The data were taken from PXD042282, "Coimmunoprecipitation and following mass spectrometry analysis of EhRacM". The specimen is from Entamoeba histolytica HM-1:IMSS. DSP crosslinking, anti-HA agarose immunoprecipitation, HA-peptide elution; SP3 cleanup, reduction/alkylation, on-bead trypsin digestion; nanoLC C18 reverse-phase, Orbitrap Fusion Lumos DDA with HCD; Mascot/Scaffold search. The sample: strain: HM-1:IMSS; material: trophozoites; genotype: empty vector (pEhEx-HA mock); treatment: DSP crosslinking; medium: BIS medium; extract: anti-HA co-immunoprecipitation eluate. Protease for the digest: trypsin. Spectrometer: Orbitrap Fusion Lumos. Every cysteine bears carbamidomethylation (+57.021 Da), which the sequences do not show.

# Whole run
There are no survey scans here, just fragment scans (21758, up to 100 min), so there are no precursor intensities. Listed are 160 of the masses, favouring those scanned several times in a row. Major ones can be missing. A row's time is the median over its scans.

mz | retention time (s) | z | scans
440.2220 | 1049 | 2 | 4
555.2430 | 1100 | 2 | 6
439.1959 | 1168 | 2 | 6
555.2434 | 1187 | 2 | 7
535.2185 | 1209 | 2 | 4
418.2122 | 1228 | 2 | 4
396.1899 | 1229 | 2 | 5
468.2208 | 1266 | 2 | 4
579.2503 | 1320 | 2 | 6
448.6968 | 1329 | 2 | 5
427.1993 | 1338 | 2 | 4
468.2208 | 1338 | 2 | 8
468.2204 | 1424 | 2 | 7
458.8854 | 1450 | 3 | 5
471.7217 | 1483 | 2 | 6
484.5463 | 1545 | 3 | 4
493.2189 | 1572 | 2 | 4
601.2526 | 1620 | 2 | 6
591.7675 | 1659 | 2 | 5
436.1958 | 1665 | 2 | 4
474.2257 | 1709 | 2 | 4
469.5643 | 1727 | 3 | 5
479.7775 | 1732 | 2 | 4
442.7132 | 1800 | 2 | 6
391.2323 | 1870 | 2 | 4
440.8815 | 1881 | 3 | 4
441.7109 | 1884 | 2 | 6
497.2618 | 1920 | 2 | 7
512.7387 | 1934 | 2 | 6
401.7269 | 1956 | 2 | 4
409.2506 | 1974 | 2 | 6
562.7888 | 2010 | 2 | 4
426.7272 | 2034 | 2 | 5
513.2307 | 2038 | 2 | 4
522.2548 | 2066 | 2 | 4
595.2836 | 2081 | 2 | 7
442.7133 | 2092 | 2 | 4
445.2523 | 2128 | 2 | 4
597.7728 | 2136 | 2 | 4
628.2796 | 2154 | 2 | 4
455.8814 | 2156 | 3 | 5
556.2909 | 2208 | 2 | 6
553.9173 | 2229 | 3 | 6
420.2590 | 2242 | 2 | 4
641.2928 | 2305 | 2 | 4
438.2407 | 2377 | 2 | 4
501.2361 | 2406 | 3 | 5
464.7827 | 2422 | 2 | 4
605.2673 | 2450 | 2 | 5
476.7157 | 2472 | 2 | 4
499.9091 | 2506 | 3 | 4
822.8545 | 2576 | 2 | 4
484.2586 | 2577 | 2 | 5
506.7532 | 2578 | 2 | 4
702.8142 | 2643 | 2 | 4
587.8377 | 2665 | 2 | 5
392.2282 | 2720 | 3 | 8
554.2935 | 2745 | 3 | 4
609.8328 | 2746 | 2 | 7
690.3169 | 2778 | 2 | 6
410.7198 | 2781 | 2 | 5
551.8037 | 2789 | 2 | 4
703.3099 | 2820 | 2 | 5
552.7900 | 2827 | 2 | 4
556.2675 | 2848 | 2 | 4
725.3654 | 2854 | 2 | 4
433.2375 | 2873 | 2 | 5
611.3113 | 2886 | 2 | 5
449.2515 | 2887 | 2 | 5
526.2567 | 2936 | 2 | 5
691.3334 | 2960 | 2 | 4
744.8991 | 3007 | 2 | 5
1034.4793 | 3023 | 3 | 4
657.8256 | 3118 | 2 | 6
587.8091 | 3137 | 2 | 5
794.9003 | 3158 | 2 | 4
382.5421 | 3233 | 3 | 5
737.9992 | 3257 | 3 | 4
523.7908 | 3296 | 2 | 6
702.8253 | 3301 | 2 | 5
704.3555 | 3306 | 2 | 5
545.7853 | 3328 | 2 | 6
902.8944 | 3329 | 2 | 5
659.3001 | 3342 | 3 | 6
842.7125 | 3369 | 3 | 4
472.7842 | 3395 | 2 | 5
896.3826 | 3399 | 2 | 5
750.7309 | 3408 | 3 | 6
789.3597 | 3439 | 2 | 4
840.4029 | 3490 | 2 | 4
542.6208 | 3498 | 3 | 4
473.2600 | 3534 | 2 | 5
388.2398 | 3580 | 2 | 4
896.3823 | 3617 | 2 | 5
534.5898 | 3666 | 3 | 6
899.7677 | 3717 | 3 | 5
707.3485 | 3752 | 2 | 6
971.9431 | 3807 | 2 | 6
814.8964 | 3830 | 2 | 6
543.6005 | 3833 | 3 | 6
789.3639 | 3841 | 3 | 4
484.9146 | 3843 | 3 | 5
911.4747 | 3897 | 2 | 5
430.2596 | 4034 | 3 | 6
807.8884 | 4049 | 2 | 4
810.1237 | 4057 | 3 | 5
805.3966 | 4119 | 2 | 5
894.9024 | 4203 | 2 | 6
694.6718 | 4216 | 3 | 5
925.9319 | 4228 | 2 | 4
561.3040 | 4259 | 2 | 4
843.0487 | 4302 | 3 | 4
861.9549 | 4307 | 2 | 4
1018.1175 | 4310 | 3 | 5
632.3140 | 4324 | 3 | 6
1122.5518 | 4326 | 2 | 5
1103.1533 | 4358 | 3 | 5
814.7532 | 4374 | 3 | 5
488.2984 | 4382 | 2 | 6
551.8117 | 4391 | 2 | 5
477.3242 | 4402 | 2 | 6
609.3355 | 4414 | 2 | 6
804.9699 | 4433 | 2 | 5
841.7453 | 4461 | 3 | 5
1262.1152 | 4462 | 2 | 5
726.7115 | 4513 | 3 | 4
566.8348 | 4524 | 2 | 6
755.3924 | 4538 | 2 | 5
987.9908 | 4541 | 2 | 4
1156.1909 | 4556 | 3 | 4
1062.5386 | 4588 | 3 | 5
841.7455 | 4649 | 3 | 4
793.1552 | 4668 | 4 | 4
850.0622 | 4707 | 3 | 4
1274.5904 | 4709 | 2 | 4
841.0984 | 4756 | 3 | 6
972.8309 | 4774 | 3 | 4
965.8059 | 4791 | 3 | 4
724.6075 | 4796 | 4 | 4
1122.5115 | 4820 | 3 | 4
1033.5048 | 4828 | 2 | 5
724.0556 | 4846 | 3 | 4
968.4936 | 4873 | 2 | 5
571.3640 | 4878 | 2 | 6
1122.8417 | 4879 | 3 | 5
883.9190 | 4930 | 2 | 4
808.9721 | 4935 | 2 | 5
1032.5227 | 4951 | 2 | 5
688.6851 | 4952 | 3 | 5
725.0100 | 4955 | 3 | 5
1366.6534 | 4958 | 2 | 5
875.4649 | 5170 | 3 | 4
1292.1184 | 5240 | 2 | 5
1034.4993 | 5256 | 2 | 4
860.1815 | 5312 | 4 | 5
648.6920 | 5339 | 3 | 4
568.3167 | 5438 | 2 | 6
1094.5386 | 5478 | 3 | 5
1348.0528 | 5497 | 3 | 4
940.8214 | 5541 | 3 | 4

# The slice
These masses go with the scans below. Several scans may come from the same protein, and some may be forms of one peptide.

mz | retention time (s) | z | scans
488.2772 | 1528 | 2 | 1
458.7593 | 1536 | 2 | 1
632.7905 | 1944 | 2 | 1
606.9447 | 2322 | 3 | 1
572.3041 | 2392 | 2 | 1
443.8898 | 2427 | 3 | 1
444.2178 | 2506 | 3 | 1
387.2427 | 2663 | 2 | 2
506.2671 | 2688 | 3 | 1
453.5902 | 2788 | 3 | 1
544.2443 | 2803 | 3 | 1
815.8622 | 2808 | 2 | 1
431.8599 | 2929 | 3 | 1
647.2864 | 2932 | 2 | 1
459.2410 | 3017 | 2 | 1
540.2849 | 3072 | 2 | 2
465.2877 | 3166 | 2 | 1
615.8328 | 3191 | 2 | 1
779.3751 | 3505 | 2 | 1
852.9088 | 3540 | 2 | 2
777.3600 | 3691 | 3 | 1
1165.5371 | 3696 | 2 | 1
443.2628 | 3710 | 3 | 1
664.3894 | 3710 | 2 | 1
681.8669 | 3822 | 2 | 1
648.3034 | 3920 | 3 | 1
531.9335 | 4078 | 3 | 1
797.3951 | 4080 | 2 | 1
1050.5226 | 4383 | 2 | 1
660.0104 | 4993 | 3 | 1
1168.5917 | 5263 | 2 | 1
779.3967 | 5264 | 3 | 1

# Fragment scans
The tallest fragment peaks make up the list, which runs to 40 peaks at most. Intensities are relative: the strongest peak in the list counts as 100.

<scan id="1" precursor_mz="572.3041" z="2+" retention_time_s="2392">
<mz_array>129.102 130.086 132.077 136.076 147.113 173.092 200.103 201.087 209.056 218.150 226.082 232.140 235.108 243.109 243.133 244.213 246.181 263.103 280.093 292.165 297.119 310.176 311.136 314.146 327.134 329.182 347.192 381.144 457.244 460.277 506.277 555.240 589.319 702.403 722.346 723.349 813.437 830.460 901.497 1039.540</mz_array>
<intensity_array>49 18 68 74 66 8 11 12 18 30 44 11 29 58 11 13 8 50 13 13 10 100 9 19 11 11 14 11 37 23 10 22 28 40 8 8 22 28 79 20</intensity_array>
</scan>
Peak assignments:
901.497,y8
147.113,y1
243.109,b2
129.102,y1-H2O
226.082,b2-NH3
702.403,y6
218.150,y2
830.460,y7
589.319,y5
460.277,y4
813.437,y7-NH3
314.146,b3
130.086,y1-NH3
347.192,y3
201.087,int. EA
243.133,int. LE
200.103,int. QA
329.182,y3-H2O
297.119,b3-NH3
506.277,y9-H2O++
173.092,int. EA-CO
Top hit: NQAQLELEAK
Certainty: 0.99
Protein: Cortexillin, putative (EHI_104560, B1N341)

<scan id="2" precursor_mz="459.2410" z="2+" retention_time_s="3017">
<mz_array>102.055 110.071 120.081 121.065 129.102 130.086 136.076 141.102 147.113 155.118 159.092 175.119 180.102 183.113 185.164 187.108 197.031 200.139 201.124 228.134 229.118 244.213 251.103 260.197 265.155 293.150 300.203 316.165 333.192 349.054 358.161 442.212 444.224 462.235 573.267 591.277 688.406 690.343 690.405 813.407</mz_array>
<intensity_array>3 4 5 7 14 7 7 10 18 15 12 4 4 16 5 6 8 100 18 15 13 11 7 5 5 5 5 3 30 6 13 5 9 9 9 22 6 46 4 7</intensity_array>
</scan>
Peak assignments:
200.139,a2
690.343,y5
333.192,y2
591.277,y4
147.113,y1
201.124,int. VE-CO
228.134,b2
129.102,y1-H2O
358.161,int. VEE
229.118,int. VE
159.092,immonium W
444.224,y3-H2O
573.267,y4-H2O
462.235,y3
130.086,y1-NH3
316.165,y2-NH3
102.055,immonium E
Top hit: NIVEEWK
Certainty: 0.99
Protein: Coatomer subunit beta' (EHI_004590, A0A8U0WQ02)

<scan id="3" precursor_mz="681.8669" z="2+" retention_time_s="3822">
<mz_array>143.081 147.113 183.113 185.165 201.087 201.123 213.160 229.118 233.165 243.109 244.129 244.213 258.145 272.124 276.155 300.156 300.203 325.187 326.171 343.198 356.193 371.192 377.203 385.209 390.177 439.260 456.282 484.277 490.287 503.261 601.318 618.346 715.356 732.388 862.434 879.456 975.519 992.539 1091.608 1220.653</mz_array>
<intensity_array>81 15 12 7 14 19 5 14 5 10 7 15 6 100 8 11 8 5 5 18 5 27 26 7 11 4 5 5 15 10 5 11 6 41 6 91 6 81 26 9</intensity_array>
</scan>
Peak assignments:
272.124,b3
879.456,y7
992.539,y8
143.081,b2
732.388,y6
371.192,b4
377.203,y3
1091.608,y9
201.123,int. EV-CO
343.198,a4
490.287,y4
147.113,y1
229.118,int. EV
201.087,int. AE
618.346,y5
300.156,int. AEV
390.177,int. FNQ
243.109,int. NQ
503.261,int. LFNQ
1220.653,y10
276.155,y2
185.165,int. VL-CO
244.129,a3
715.356,y6-NH3
258.145,y2-H2O
975.519,y8-NH3
862.434,y7-NH3
601.318,y5-NH3
213.160,int. VL
484.277,b5
456.282,a5
356.193,int. NQL
Top hit: AAEVLFNQLTEK
Certainty: 0.99
Protein: Cortexillin, putative (EHI_104560, B1N341)

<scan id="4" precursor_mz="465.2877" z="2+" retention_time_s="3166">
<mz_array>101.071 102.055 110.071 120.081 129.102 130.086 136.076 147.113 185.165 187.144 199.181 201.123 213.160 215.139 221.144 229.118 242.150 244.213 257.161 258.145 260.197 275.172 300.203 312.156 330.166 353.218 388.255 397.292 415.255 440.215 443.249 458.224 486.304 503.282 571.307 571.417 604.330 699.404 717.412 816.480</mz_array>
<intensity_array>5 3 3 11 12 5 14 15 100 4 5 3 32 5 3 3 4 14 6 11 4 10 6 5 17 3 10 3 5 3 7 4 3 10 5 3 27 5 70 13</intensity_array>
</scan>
Peak assignments:
185.165,a2
717.412,y6
213.160,b2
604.330,y5
330.166,int. LTD
147.113,y1
816.480,y7
129.102,y1-H2O
258.145,y2-NH3
275.172,y2
388.255,y3
503.282,y4
443.249,int. LTDL
257.161,y2-H2O
130.086,y1-NH3
101.071,immonium Q
215.139,int. LT
312.156,int. LTD-H2O
699.404,y6-H2O
187.144,int. LT-CO
458.224,int. TDLQ
242.150,int. LQ
201.123,int. DL-CO
229.118,int. DL
Top hit: LVLTDLQK
Certainty: 0.99
Protein: Cortexillin, putative (EHI_104560, B1N341)

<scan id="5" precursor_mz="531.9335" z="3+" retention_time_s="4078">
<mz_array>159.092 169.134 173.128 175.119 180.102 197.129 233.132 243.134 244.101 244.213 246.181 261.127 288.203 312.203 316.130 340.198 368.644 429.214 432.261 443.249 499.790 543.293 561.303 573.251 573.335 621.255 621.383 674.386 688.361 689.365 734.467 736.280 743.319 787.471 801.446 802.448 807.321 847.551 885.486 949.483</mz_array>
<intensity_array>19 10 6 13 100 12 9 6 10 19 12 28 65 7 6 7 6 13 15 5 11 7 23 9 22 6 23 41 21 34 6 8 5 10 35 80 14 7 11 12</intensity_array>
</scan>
Peak assignments:
674.386,y5
561.303,y4
159.092,immonium W
432.261,y3
807.321,b7
429.214,int. LEW
246.181,y2
787.471,y6
573.251,b10-NH3++
736.280,b6
543.293,y4-H2O
621.255,b5
368.644,b6++
743.319,b7-CH4SO
Top hit: SM(+15.99)KEEDALLEWVK
Certainty: 0.99
Protein: Cortexillin, putative (EHI_104560, B1N341)

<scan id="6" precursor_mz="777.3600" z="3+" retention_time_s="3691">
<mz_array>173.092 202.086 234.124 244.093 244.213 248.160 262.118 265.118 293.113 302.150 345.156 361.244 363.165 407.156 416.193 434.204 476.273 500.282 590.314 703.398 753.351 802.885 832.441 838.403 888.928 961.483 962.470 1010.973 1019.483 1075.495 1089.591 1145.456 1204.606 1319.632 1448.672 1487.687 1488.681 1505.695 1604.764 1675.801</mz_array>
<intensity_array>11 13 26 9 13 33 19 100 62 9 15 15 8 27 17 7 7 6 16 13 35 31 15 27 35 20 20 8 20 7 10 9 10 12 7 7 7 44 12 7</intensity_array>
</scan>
Peak assignments:
265.118,a2
293.113,b2
1505.695,y13
888.928,y16++
753.351,y13++
248.160,y2
802.885,y14++
838.403,y15++
407.156,b3
234.124,int. NF-CO
1019.483,y18++
961.483,y8
962.470,y17++
262.118,int. NF
590.314,y5
345.156,int. NFT-H2O
832.441,y7
361.244,y3
703.398,y6
1604.764,y14
1319.632,y11
173.092,int. TA
1204.606,y10
244.093,int. EN
363.165,int. NFT
1010.973,y18-NH3++
1075.495,y19-NH3++
1488.681,y13-NH3
1675.801,y15
476.273,y4
1448.672,y12
1487.687,y13-H2O
434.204,int. NFTA
Top hit: YENFTAVGEDDKEEINDLTK
Certainty: 0.99
Protein: Cortexillin, putative (EHI_104560, B1N341)

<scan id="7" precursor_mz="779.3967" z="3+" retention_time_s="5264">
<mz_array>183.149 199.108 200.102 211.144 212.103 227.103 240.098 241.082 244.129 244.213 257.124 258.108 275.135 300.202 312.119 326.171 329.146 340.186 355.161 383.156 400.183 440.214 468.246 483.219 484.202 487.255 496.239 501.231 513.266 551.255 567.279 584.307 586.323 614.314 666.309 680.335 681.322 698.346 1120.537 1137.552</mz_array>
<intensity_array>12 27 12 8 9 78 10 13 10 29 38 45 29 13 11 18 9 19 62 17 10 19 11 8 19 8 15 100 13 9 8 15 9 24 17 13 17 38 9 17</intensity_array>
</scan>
Peak assignments:
501.231,y4
227.103,int. PE
355.161,int. PEQ
258.108,y2-NH3
698.346,b7
257.124,y2-H2O
275.135,y2
199.108,int. PE-CO
614.314,y5
484.202,y4-NH3
440.214,int. NPLD
340.186,int. PEL
326.171,int. PLD
1137.552,b11
383.156,b4-NH3
666.309,int. PLDNPE
681.322,b7-NH3
496.239,b5-NH3
584.307,b6
680.335,b7-H2O
513.266,b5
183.149,int. PL-CO
200.102,b2
312.119,b3-NH3
468.246,int. LPEQ
400.183,b4
212.103,int. NP
329.146,b3
1120.537,b11-NH3
586.323,int. PELFV
487.255,int. PELF
483.219,y4-H2O
567.279,b6-NH3
211.144,int. PL
Top hit: QAEALANPLDNPELFVLPEQQ
Certainty: 0.99
Protein: Coatomer subunit beta' (EHI_004590, A0A8U0WQ02)

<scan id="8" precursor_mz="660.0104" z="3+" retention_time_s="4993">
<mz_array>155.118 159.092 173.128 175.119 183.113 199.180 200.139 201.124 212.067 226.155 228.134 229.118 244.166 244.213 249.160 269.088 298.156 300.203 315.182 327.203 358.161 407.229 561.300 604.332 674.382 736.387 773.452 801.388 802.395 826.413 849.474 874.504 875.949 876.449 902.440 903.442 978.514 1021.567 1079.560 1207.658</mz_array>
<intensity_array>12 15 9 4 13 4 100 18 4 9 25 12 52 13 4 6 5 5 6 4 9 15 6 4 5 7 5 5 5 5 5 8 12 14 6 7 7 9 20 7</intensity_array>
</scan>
Peak assignments:
200.139,a2
244.166,y2
228.134,b2
1079.560,y9
201.124,int. LS
159.092,immonium W
407.229,y3
876.449,y14++ M+1
183.113,int. LS-H2O
875.949,y14++
229.118,int. VE
173.128,int. LS-CO
358.161,int. VEE
226.155,y2-H2O
1207.658,y10
736.387,y6
978.514,y8
315.182,int. WK
849.474,y7
826.413,y13++
604.332,y10++
327.203,b3
Top hit: NIVEEWKTELSEIYPK
Certainty: 0.99
Protein: Coatomer subunit beta' (EHI_004590, A0A8U0WQ02)

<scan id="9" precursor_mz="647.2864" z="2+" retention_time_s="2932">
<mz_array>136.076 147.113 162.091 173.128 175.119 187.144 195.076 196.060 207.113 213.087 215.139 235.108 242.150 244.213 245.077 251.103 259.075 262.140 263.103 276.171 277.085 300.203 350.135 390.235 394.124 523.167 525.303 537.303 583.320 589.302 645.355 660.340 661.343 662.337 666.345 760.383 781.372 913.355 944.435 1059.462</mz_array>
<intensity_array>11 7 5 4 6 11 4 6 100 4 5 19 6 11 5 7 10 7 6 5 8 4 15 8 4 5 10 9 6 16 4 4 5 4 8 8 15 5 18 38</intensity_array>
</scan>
Peak assignments:
207.113,a2
1059.462,y8
235.108,b2
944.435,y7
781.372,y6
350.135,b3
136.076,immonium Y
537.303,y4
666.345,y5
390.235,y3
147.113,y1
262.140,y2
263.103,int. FD
523.167,int. DYDE
276.171,int. FK
245.077,int. DE
394.124,int. DYD
Top hit: SFDYDEFKDK
Certainty: 0.99
Protein: Cortexillin, putative (EHI_104560, B1N341)

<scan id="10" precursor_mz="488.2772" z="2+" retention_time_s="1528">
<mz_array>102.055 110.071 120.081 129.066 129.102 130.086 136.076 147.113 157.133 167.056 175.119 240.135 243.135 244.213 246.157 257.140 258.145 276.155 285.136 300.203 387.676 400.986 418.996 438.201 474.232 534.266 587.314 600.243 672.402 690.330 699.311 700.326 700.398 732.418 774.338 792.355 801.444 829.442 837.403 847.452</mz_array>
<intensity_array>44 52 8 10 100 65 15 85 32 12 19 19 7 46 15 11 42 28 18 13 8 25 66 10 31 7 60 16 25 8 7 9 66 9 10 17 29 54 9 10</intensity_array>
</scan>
Peak assignments:
129.102,y1-H2O
147.113,y1
700.398,b6
130.086,y1-NH3
587.314,b5
829.442,b7
102.055,immonium E
258.145,y2-H2O
474.232,b4
801.444,a7
276.155,y2
672.402,a6
732.418,y6
Top hit: SRTEILEK
Certainty: 0.99
Protein: Cortexillin, putative (EHI_104560, B1N341)
Further peaks fit a co-eluting peptide: HFGEEVEK, charge 2, m/z 487.73; its peaks: b2 285.136, b5 600.243, y6 690.330, b6 699.311, y7 837.403

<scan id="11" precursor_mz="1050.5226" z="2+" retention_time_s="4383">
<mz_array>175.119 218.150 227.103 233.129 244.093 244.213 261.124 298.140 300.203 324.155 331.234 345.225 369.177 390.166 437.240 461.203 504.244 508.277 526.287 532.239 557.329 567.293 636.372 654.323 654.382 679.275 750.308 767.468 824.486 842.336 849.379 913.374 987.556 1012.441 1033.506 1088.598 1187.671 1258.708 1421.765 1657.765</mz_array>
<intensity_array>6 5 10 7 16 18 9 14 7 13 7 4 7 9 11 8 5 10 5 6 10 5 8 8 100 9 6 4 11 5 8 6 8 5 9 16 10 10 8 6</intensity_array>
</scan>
Peak assignments:
654.382,y6
1088.598,y10
298.140,int. PEA
324.155,int. PPE
824.486,y8
437.240,int. LPPE
557.329,y5
227.103,int. PE
508.277,int. PPELA
1258.708,y12
1187.671,y11
261.124,b2
390.166,b3
679.275,b6
987.556,y9
636.372,y6-H2O
1421.765,y13
461.203,b4
849.379,b8-CH4SO
369.177,int. PEAA
233.129,a2
331.234,y3
913.374,b8
532.239,b5
218.150,y2
1012.441,b9
504.244,a5
842.336,b7
767.468,y7
Top hit: YPEAAM(+15.99)YAVTYGLPPELAK
Certainty: 0.99
Protein: Coatomer subunit beta' (EHI_004590, A0A8U0WQ02)

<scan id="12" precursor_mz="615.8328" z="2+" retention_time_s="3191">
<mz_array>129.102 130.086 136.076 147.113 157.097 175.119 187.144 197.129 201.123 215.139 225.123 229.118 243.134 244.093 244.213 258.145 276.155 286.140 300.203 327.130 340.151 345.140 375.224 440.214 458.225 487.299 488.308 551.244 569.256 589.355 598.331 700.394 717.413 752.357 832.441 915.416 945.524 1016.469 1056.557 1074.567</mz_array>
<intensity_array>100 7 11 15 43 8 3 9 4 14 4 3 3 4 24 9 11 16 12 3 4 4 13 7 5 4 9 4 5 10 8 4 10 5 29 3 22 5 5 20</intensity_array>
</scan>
Peak assignments:
129.102,a2
157.097,b2
832.441,y7
945.524,y8
1074.567,y9
286.140,b3
147.113,y1
215.139,int. TL
375.224,y3
276.155,y2
589.355,y5
717.413,y6
258.145,a3
197.129,int. TL-H2O
488.308,y4
130.086,y1-NH3
458.225,int. LDQT
1056.557,y9-H2O
700.394,y6-NH3
225.123,int. EL-H2O
244.093,int. DQ
201.123,int. VE-CO
345.140,int. DQT
229.118,int. VE
187.144,int. TL-CO
243.134,int. EL
327.130,int. DQT-H2O
Top hit: GVELDQTLVEK
Certainty: 0.99
Protein: Cortexillin, putative (EHI_104560, B1N341)

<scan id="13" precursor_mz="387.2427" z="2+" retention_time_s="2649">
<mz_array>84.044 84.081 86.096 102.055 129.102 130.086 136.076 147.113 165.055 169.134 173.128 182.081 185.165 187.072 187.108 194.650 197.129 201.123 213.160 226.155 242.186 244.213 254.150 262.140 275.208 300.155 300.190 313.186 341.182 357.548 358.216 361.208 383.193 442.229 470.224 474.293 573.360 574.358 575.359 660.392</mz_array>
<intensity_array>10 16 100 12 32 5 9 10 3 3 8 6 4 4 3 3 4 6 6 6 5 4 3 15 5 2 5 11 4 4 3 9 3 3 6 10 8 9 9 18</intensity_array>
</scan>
Peak assignments:
86.096,immonium L/I
129.102,y1-H2O
660.392,y6
84.081,immonium K-NH3
262.140,y2
474.293,y4
147.113,y1
361.208,y3
573.360,y5
173.128,a2
201.123,b2
213.160,int. VL
130.086,y1-NH3
300.190,b3
185.165,int. VL-CO
187.108,int. SV
Top hit: LSVLVDK
Certainty: 0.99
Protein: Cortexillin, putative (EHI_104560, B1N341)

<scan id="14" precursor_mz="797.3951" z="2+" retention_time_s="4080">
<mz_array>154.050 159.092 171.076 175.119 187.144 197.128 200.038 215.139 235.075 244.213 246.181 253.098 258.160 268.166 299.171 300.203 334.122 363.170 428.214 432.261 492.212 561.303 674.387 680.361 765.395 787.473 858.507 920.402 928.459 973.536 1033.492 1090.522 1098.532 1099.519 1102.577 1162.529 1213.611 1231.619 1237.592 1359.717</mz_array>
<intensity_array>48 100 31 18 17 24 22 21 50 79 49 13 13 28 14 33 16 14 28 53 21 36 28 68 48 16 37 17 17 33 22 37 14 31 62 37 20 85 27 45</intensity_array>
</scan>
The same neutral mass as scan 5, in a different charge state and at about the same time. Recurring here: that scan's y2, y3, y4, y5 and y6.
Peak assignments:
159.092,immonium W
1231.619,y10
680.361,y11++
1102.577,y9
432.261,y3
235.075,b2
246.181,y2
765.395,p-CH4SO++
1359.717,y11
1162.529,b10
858.507,y7
561.303,y4
973.536,y8
171.076,b2-CH4SO
428.214,b4-CH4SO
674.387,y5
1033.492,b9
492.212,b4
1213.611,y10-H2O
920.402,b8
787.473,y6
1098.532,b10-CH4SO
363.170,b3
299.171,b3-CH4SO
Top hit: SM(+15.99)KEEDALLEWVK
Certainty: 0.99
Protein: Cortexillin, putative (EHI_104560, B1N341)

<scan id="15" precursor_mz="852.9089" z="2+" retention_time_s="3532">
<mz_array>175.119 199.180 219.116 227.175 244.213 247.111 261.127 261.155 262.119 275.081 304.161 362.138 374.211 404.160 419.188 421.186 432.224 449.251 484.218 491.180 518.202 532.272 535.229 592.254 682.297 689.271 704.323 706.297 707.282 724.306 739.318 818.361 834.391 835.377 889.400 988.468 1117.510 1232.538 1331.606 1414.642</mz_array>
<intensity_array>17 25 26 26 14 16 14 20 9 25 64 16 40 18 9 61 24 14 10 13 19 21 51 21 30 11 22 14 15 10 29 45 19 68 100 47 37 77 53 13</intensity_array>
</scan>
Peak assignments:
889.400,y8
1232.538,y11
304.161,y2
1331.606,y12
988.468,y9
818.361,y7
374.211,b3
1117.510,y10
219.116,int. M(+15.99)V-CO
227.175,b2
199.180,a2
704.323,y6
532.272,y4
175.119,y1
362.138,int. M(+15.99)VD
247.111,int. M(+15.99)V
261.127,int. LM(+15.99)
491.180,int. M(+15.99)VDE
1414.642,y13-CH4SO
419.188,y3
Top hit: LLM(+15.99)VDEVANGDIDER
Certainty: 0.99
Protein: Cortexillin, putative (EHI_104560, B1N341)

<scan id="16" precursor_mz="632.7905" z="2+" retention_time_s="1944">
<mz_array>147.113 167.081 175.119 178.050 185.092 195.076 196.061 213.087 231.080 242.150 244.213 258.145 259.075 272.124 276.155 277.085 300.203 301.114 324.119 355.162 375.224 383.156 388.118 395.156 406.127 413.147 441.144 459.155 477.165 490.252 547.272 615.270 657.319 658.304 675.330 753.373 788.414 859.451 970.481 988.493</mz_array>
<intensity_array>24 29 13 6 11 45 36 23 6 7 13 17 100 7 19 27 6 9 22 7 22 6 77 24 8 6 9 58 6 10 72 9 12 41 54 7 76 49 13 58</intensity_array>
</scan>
Peak assignments:
259.075,b2-H2O
388.118,b3-H2O
788.414,y7
547.272,y5
988.493,y9
459.155,b4-H2O
675.330,y6
859.451,y8
658.304,y6-NH3
277.085,b2
147.113,y1
213.087,b2-CH4SO
375.224,y3
276.155,y2
258.145,y2-H2O
970.481,y9-H2O
657.319,y6-H2O
490.252,y4
301.114,int. QGD
406.127,b3
242.150,int. LQ
272.124,int. GDV
477.165,b4
Top hit: EM(+15.99)EALQGDVEK
Certainty: 0.99
Protein: Cortexillin, putative (EHI_104560, B1N341)

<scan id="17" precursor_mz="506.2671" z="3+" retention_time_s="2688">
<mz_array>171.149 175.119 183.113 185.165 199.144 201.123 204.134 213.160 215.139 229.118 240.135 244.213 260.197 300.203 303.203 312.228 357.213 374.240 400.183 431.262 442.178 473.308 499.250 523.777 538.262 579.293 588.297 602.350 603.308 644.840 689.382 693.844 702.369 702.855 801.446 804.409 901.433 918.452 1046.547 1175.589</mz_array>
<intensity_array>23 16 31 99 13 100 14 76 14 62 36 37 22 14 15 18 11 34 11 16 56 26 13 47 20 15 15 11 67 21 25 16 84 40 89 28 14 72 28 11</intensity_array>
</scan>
Peak assignments:
201.123,a2
918.452,y8
229.118,b2
523.777,y9++
374.240,y3
804.409,y7
1046.547,y9
473.308,y4
689.382,y6
260.197,y2
644.840,y11++
693.844,y12-NH3++
579.293,y10-H2O++
588.297,y10++
901.433,y8-NH3
1175.589,y10
357.213,y3-NH3
602.350,y5
Top hit: IDLEKNDSEVNLK
Certainty: 0.99
Protein: Cortexillin, putative (EHI_104560, B1N341)

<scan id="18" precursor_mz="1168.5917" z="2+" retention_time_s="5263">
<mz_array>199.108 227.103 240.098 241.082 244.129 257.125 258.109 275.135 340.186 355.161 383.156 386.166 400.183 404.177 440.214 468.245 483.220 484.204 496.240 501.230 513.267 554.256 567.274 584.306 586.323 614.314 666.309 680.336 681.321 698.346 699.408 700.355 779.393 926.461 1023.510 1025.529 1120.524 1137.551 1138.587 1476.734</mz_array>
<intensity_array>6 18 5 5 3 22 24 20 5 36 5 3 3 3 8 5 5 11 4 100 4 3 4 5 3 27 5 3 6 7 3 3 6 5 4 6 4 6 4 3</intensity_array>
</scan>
Same neutral mass as scan 7, in a different charge state and at about the same time. Shared peaks include that scan's b4, b5, b6, b7, b11, y2, y4 and y5.
Peak assignments:
501.230,y4
355.161,int. PEQ
614.314,y5
258.109,y2-NH3
257.125,y2-H2O
275.135,y2
227.103,int. PE
484.204,y4-NH3
440.214,int. NPLD
698.346,b7
681.321,b7-NH3
1137.551,b11
199.108,int. PE-CO
483.220,y4-H2O
666.309,int. PLDNPE
340.186,int. PEL
468.245,int. LPEQ
584.306,b6
383.156,b4-NH3
496.240,b5-NH3
1120.524,b11-NH3
1023.510,b10
513.267,b5
567.274,b6-NH3
586.323,int. PELFV
400.183,b4
404.177,y3
386.166,y3-H2O
699.408,int. PELFVL
680.336,b7-H2O
1476.734,b14
Top hit: QAEALANPLDNPELFVLPEQQ
Certainty: 0.99
Protein: Coatomer subunit beta' (EHI_004590, A0A8U0WQ02)

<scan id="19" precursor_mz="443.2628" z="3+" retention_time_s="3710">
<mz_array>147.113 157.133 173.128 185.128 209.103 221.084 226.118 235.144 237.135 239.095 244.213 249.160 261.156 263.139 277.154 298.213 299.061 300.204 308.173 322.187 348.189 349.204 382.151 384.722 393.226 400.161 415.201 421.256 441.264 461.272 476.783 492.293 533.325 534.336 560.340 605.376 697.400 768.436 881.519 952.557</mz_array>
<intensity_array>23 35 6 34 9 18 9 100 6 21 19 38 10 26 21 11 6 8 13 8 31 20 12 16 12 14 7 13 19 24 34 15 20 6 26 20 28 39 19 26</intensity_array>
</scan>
Peak assignments:
235.144,a2
768.436,b7
249.160,int. YL-CO
157.133,int. LA-CO
476.783,y9++
185.128,int. LA
348.189,y3
697.400,y6
560.340,b5
952.557,y9
263.139,b2
461.272,y4
147.113,y1
277.154,int. YL
533.325,y10++
349.204,y6++
881.519,y8
441.264,y8++
384.722,b7++
421.256,int. LAHV
308.173,int. AHV
393.226,int. ALAH
298.213,int. LAL
261.156,y2
209.103,int. AH
322.187,int. LAH
237.135,int. HV
Top hit: VYLALAHVISNK
Certainty: 0.99
Protein: Cortexillin, putative (EHI_104560, B1N341)

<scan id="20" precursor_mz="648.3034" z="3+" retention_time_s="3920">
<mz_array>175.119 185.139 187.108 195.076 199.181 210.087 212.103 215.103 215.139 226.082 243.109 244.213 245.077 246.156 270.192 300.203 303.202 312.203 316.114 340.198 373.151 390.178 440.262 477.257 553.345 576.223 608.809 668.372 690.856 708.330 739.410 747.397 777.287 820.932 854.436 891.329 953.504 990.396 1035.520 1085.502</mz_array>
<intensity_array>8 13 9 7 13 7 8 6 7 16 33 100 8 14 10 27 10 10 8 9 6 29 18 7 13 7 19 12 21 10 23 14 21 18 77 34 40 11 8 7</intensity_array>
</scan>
Peak assignments:
854.436,y8
953.504,y9
891.329,b8
739.410,y7
440.262,y4
553.345,y5
668.372,y6
990.396,b9
303.202,y3
316.114,int. AED
212.103,b2
195.076,b2-NH3
477.257,y9++
576.223,b5
Top hit: NPGCFAEDVVDADIHGVK
Certainty: 0.99
Protein: Cortexillin, putative (EHI_104560, B1N341)

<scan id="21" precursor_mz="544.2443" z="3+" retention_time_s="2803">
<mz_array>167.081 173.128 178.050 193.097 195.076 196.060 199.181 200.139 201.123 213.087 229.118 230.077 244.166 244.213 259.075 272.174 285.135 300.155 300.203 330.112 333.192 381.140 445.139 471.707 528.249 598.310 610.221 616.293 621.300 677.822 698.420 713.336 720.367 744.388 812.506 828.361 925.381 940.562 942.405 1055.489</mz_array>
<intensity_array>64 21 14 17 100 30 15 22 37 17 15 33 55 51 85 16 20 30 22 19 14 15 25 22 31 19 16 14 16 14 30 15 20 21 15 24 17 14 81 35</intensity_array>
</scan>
Peak assignments:
259.075,b2-H2O
942.405,y7
1055.489,y8
528.249,y8++
300.155,int. ADI
445.139,b4-H2O
828.361,y6
471.707,y7++
598.310,y4
330.112,b3-H2O
925.381,y7-NH3
213.087,b2-CH4SO
713.336,y5
333.192,y2
677.822,y11++
Top hit: EM(+15.99)ADIINDDHQWK
Certainty: 0.99
Protein: Coatomer subunit beta' (EHI_004590, A0A8U0WQ02)

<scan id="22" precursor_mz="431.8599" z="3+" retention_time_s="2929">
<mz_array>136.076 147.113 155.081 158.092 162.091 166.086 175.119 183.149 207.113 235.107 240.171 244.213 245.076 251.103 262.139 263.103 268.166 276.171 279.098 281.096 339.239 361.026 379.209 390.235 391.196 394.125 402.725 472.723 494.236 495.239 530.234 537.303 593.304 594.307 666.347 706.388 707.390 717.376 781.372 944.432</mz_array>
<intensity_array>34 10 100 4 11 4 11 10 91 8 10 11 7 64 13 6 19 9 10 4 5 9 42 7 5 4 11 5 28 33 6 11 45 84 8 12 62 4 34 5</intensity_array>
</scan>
The same neutral mass as scan 9, at another charge and at about the same time. Recurring here: that scan's b2, y1, y2, y3, y4, y5, y6 and y7.
Peak assignments:
207.113,a2
136.076,immonium Y
781.372,y6
262.139,y2
537.303,y4
147.113,y1
666.347,y5
235.107,b2
390.235,y3
530.234,y8++
472.723,y7++
944.432,y7
391.196,int. FKD
394.125,int. DYD
Top hit: SFDYDEFKDK
Certainty: 0.99
Protein: Cortexillin, putative (EHI_104560, B1N341)
Further peaks fit a co-eluting peptide: GPIVDGFR, charge 2, m/z 430.74; its peaks: b2 155.081, y1 175.119, b3 268.166, y3 379.209, y4 494.236, y5 593.304, y6 706.388

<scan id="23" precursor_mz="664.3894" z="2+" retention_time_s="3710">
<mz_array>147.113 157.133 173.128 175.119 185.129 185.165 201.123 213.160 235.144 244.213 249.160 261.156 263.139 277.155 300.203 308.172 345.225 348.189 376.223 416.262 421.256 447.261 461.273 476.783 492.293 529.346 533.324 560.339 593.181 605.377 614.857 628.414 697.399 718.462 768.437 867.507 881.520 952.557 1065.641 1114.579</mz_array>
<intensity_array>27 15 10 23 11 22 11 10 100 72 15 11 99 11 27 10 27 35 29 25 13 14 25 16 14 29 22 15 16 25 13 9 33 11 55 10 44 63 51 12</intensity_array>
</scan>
Same neutral mass as scan 19, in a different charge state and at about the same time. The peaks in common include that scan's y2, y3, y4, y6, y8, y9, y9++ and y10++.
Peak assignments:
235.144,a2
263.139,b2
952.557,y9
768.437,b7
1065.641,y10
881.520,y8
348.189,y3
697.399,y6
376.223,b3
147.113,y1
461.273,y4
533.324,y10++
185.165,int. VI-CO
476.783,y9++
249.160,int. YL-CO
560.339,b5
157.133,int. LA-CO
447.261,b4
614.857,y11++
421.256,int. LAHV
261.156,y2
201.123,int. IS
277.155,int. YL
185.129,int. LA
173.128,int. IS-CO
308.172,int. AHV
867.507,b8
213.160,int. VI
Top hit: VYLALAHVISNK
Certainty: 0.99
Protein: Cortexillin, putative (EHI_104560, B1N341)

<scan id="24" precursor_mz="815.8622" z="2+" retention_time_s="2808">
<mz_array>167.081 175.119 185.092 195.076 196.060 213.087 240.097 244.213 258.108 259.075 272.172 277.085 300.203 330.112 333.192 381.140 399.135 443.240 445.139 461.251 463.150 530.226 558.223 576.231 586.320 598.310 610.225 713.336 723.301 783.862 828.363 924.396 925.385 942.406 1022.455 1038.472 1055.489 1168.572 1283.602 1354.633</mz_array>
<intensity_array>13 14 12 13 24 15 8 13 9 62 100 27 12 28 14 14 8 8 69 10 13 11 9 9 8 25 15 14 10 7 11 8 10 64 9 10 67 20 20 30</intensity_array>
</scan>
Same neutral mass as scan 21, in a different charge state and at about the same time. Shared peaks include that scan's y2, y4, y5, y6, y7 and y8.
Peak assignments:
445.139,b4-H2O
1055.489,y8
942.406,y7
259.075,b2-H2O
1354.633,y11
330.112,b3-H2O
277.085,b2
598.310,y4
1168.572,y9
1283.602,y10
213.087,b2-CH4SO
333.192,y2
713.336,y5
463.150,b4
828.363,y6
461.251,y3
925.385,y7-NH3
1038.472,y8-NH3
558.223,b5-H2O
576.231,b5
924.396,y7-H2O
443.240,y3-H2O
783.862,p-CH4SO++
Top hit: EM(+15.99)ADIINDDHQWK
Certainty: 0.99
Protein: Coatomer subunit beta' (EHI_004590, A0A8U0WQ02)

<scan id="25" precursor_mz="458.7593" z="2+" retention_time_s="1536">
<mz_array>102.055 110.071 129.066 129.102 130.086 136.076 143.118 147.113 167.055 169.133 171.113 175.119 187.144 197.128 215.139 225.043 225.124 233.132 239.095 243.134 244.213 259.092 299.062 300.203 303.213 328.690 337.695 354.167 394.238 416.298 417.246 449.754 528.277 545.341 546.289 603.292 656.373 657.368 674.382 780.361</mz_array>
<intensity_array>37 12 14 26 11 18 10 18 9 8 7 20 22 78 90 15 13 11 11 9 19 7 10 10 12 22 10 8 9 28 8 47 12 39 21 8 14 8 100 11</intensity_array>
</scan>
Peak assignments:
674.382,y5
215.139,a2
449.754,p-H2O++
545.341,y4
102.055,a1
416.298,y3
129.102,y1-H2O
328.690,y5-H2O++
147.113,y1
656.373,y5-H2O
225.124,b2-H2O
303.213,y2
528.277,int. EELR
130.086,y1-NH3
337.695,y5++
394.238,y6++
243.134,b2
354.167,b3-H2O
259.092,int. EE
Top hit: EIEELRK
Certainty: 0.45
Also possible: EIEEIRK, 0.45
Protein: Cortexillin, putative (EHI_104560, B1N341)

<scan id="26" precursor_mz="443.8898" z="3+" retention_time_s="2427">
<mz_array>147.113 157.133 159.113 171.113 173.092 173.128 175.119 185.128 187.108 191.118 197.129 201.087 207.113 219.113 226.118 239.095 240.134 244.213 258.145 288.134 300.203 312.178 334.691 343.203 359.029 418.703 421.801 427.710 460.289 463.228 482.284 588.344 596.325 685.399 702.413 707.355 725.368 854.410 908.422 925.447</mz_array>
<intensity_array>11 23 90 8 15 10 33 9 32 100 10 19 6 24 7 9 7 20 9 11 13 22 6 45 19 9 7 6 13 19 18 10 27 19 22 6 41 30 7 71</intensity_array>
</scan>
Peak assignments:
191.118,a2
159.113,int. SV-CO
925.447,y8
725.368,y6
175.119,y1
187.108,int. SV
854.410,y7
596.325,y5
219.113,b2
312.178,y2
463.228,y8++
201.087,int. AE
482.284,y4
173.092,int. AE-CO
288.134,b3-H2O
258.145,int. SVA
418.703,y7-H2O++
171.113,int. VA
908.422,y8-NH3
240.134,int. SVA-H2O
427.710,y7++
707.355,y6-H2O
Top hit: AFSVAEENGIHR
Certainty: 0.99
Protein: Cortexillin, putative (EHI_104560, B1N341)

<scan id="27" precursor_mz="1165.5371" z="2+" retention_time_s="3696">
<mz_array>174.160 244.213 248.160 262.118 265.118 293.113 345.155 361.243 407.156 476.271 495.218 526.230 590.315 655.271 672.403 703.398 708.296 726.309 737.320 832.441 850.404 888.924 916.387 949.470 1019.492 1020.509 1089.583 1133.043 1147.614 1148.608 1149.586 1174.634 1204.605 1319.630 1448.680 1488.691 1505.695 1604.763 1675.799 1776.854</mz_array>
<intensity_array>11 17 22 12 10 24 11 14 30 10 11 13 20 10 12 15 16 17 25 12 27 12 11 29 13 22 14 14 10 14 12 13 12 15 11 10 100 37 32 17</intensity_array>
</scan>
The same neutral mass as scan 6, in a different charge state and at about the same time. The peaks in common include that scan's y10, y11, y12, y13, y14, y15, y16++ and y18++.
Peak assignments:
1505.695,y13
1604.763,y14
1675.799,y15
407.156,b3
293.113,b2
248.160,y2
590.315,y5
1776.854,y16
726.309,b6
708.296,b6-H2O
1319.630,y11
703.398,y6
361.243,y3
1089.583,y9
1019.492,y18++
1204.605,y10
832.441,y7
888.924,y16++
262.118,int. NF
1448.680,y12
655.271,b5
265.118,a2
476.271,y4
Top hit: YENFTAVGEDDKEEINDLTK
Certainty: 0.99
Protein: Cortexillin, putative (EHI_104560, B1N341)

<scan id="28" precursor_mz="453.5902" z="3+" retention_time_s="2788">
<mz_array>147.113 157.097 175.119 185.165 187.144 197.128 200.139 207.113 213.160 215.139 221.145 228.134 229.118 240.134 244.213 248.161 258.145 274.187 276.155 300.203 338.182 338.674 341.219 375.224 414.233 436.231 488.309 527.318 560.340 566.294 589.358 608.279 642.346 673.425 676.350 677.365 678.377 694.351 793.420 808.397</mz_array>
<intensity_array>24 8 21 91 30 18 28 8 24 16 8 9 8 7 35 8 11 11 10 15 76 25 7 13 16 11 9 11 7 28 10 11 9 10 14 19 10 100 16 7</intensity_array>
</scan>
Compared with scan 12, the neutral mass is about 128.10 Da heavier. Recurring here: scan 12's y1, y2, y3, y4 and y5. Moved by the same mass: scan 12's b3 to 414.233 (b4 here).
Peak assignments:
147.113,y1
414.233,b4
375.224,y3
436.231,b8++
258.145,y2-H2O
527.318,b5
276.155,y2
589.358,y5
642.346,b6
488.309,y4
Top hit: KGVELDQTLVEK
Certainty: 0.99
Protein: Cortexillin, putative (EHI_104560, B1N341)

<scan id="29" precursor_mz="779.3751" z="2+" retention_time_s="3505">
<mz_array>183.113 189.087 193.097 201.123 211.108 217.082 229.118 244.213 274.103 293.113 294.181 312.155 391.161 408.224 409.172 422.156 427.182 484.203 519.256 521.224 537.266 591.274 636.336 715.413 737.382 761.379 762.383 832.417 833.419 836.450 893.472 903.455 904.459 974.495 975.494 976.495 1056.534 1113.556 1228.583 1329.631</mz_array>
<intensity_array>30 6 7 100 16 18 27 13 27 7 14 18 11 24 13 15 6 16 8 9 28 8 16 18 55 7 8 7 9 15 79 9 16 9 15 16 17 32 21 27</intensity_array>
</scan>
Peak assignments:
201.123,a2
893.472,y8
737.382,y6
1113.556,y10
537.266,y4
274.103,int. TDG
229.118,b2
1329.631,y12
408.224,y3
1228.583,y11
312.155,b3-H2O
217.082,int. TD
1056.534,y9
636.336,y5
211.108,b2-H2O
484.203,b5-H2O
836.450,y7
294.181,y2
391.161,int. ENF
519.256,y4-H2O
427.182,b4-H2O
189.087,int. TD-CO
Top hit: EVTDGYGVTVENFK
Certainty: 0.99
Protein: Cortexillin, putative (EHI_104560, B1N341)

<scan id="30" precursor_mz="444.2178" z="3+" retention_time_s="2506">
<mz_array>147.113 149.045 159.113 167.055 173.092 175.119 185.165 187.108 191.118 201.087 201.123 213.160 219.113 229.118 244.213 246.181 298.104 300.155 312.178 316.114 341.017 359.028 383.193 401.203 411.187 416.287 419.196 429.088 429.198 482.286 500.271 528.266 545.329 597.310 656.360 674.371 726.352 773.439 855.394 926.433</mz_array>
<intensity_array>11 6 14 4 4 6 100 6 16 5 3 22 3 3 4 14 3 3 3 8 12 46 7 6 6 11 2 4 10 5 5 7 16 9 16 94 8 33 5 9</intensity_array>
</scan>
Compared with scan 26, the neutral mass is about 0.98 Da heavier. The peaks in common include scan 26's b2, y1, y2 and y4. Moved by the same mass: scan 26's y5 to 597.310, y6 to 726.352, y7 to 855.394, y8 to 926.433.
Peak assignments:
191.118,a2
926.433,y8
597.310,y5
726.352,y6
175.119,y1
855.394,y7
482.286,y4
219.113,b2
312.178,y2
419.196,y7-H2O++
Top hit: AFSVAEEN(+0.98)GIHR
Certainty: 0.90
Protein: Cortexillin, putative (EHI_104560, B1N341)

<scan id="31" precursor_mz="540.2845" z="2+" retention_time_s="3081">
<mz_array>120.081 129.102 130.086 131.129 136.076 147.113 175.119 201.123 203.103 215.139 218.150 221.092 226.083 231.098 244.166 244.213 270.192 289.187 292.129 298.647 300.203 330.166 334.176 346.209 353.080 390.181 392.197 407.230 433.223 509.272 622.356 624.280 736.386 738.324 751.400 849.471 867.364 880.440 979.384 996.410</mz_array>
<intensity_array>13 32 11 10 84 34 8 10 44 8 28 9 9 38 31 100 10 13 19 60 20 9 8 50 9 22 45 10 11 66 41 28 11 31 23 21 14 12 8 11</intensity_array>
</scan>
Compared with scan 8, the neutral mass is about 898.45 Da lighter. Recurring here: that scan's y2, y3, y6 and y7.
Peak assignments:
136.076,immonium Y
203.103,a2
231.098,b2
147.113,y1
129.102,y1-H2O
244.166,y2
849.471,y7
736.386,y6
130.086,y1-NH3
407.230,y3
330.166,int. ELS
Top hit: TELSEIYPK
Certainty: 0.99
Protein: Coatomer subunit beta' (EHI_004590, A0A8U0WQ02)

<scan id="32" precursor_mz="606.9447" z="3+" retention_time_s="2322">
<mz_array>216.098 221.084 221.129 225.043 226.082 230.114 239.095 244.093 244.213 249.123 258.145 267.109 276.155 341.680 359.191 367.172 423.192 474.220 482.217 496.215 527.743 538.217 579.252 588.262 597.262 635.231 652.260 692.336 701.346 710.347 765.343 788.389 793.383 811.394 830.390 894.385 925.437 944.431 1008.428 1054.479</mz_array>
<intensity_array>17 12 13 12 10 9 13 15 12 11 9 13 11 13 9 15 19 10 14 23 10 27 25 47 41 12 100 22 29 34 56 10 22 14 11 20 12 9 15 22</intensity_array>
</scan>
Peak assignments:
652.260,y5
765.343,y6
588.262,y5-CH4SO
597.262,b5
710.347,b6
701.346,y6-CH4SO
538.217,y4
579.252,b5-H2O
496.215,b4
793.383,b7-H2O
1054.479,b9
692.336,b6-H2O
894.385,y7
423.192,y3
216.098,int. TN
1008.428,y8
244.093,int. NE
367.172,b3
811.394,b7
267.109,int. HE
635.231,y5-NH3
925.437,b8
830.390,y7-CH4SO
276.155,y2
474.220,y4-CH4SO
226.082,int. NE-H2O
527.743,b9++
230.114,b2
944.431,y8-CH4SO
359.191,y3-CH4SO
258.145,y2-H2O
Top hit: TQHETLTNELNDM(+15.99)EK
Certainty: 0.99
Protein: Cortexillin, putative (EHI_104560, B1N341)

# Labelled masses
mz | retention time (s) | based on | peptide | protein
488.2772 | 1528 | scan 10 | SRTEILEK | Cortexillin, putative (B1N341)
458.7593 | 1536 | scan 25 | EIEELRK (I or L uncertain) | Cortexillin, putative (B1N341)
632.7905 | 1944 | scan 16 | EM(+15.99)EALQGDVEK | Cortexillin, putative (B1N341)
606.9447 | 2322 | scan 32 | TQHETLTNELNDM(+15.99)EK | Cortexillin, putative (B1N341)
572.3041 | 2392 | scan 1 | NQAQLELEAK | Cortexillin, putative (B1N341)
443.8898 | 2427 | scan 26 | AFSVAEENGIHR | Cortexillin, putative (B1N341)
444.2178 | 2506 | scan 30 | AFSVAEEN(+0.98)GIHR | Cortexillin, putative (B1N341)
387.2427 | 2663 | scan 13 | LSVLVDK | Cortexillin, putative (B1N341)
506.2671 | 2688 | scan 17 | IDLEKNDSEVNLK | Cortexillin, putative (B1N341)
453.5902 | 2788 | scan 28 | KGVELDQTLVEK | Cortexillin, putative (B1N341)
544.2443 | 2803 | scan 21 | EM(+15.99)ADIINDDHQWK | Coatomer subunit beta' (A0A8U0WQ02)
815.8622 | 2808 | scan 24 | EM(+15.99)ADIINDDHQWK | Coatomer subunit beta' (A0A8U0WQ02)
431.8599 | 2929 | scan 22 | SFDYDEFKDK | Cortexillin, putative (B1N341)
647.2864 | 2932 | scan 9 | SFDYDEFKDK | Cortexillin, putative (B1N341)
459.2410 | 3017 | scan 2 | NIVEEWK | Coatomer subunit beta' (A0A8U0WQ02)
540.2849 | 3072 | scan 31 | TELSEIYPK | Coatomer subunit beta' (A0A8U0WQ02)
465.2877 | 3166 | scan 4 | LVLTDLQK | Cortexillin, putative (B1N341)
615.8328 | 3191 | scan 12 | GVELDQTLVEK | Cortexillin, putative (B1N341)
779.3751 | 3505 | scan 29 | EVTDGYGVTVENFK | Cortexillin, putative (B1N341)
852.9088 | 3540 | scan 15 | LLM(+15.99)VDEVANGDIDER | Cortexillin, putative (B1N341)
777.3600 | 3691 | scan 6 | YENFTAVGEDDKEEINDLTK | Cortexillin, putative (B1N341)
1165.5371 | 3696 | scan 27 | YENFTAVGEDDKEEINDLTK | Cortexillin, putative (B1N341)
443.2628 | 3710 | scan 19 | VYLALAHVISNK | Cortexillin, putative (B1N341)
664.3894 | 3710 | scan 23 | VYLALAHVISNK | Cortexillin, putative (B1N341)
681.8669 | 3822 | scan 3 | AAEVLFNQLTEK | Cortexillin, putative (B1N341)
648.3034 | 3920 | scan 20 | NPGCFAEDVVDADIHGVK | Cortexillin, putative (B1N341)
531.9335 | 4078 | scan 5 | SM(+15.99)KEEDALLEWVK | Cortexillin, putative (B1N341)
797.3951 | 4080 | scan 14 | SM(+15.99)KEEDALLEWVK | Cortexillin, putative (B1N341)
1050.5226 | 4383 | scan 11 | YPEAAM(+15.99)YAVTYGLPPELAK | Coatomer subunit beta' (A0A8U0WQ02)
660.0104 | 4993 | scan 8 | NIVEEWKTELSEIYPK | Coatomer subunit beta' (A0A8U0WQ02)
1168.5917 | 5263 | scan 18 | QAEALANPLDNPELFVLPEQQ | Coatomer subunit beta' (A0A8U0WQ02)
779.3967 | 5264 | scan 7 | QAEALANPLDNPELFVLPEQQ | Coatomer subunit beta' (A0A8U0WQ02)

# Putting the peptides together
- Scans 1, 3, 4, 5, 6, 9, 10, 12, 13, 14, 15, 16, 17, 19, 20, 22, 23, 25, 26, 27, 28, 29, 30 and 32: 19 peptides of Cortexillin, putative (EHI_104560, B1N341). These scans cover residues 94-111, 126-132, 137-163, 171-227, 245-265, 279-293, 300-319 and 326-377 of its 560 residues.
- Scans 2, 7, 8, 11, 18, 21, 24 and 31: 6 peptides of Coatomer subunit beta' (EHI_004590, A0A8U0WQ02). These scans cover residues 653-665 and 745-800 of its 800 residues.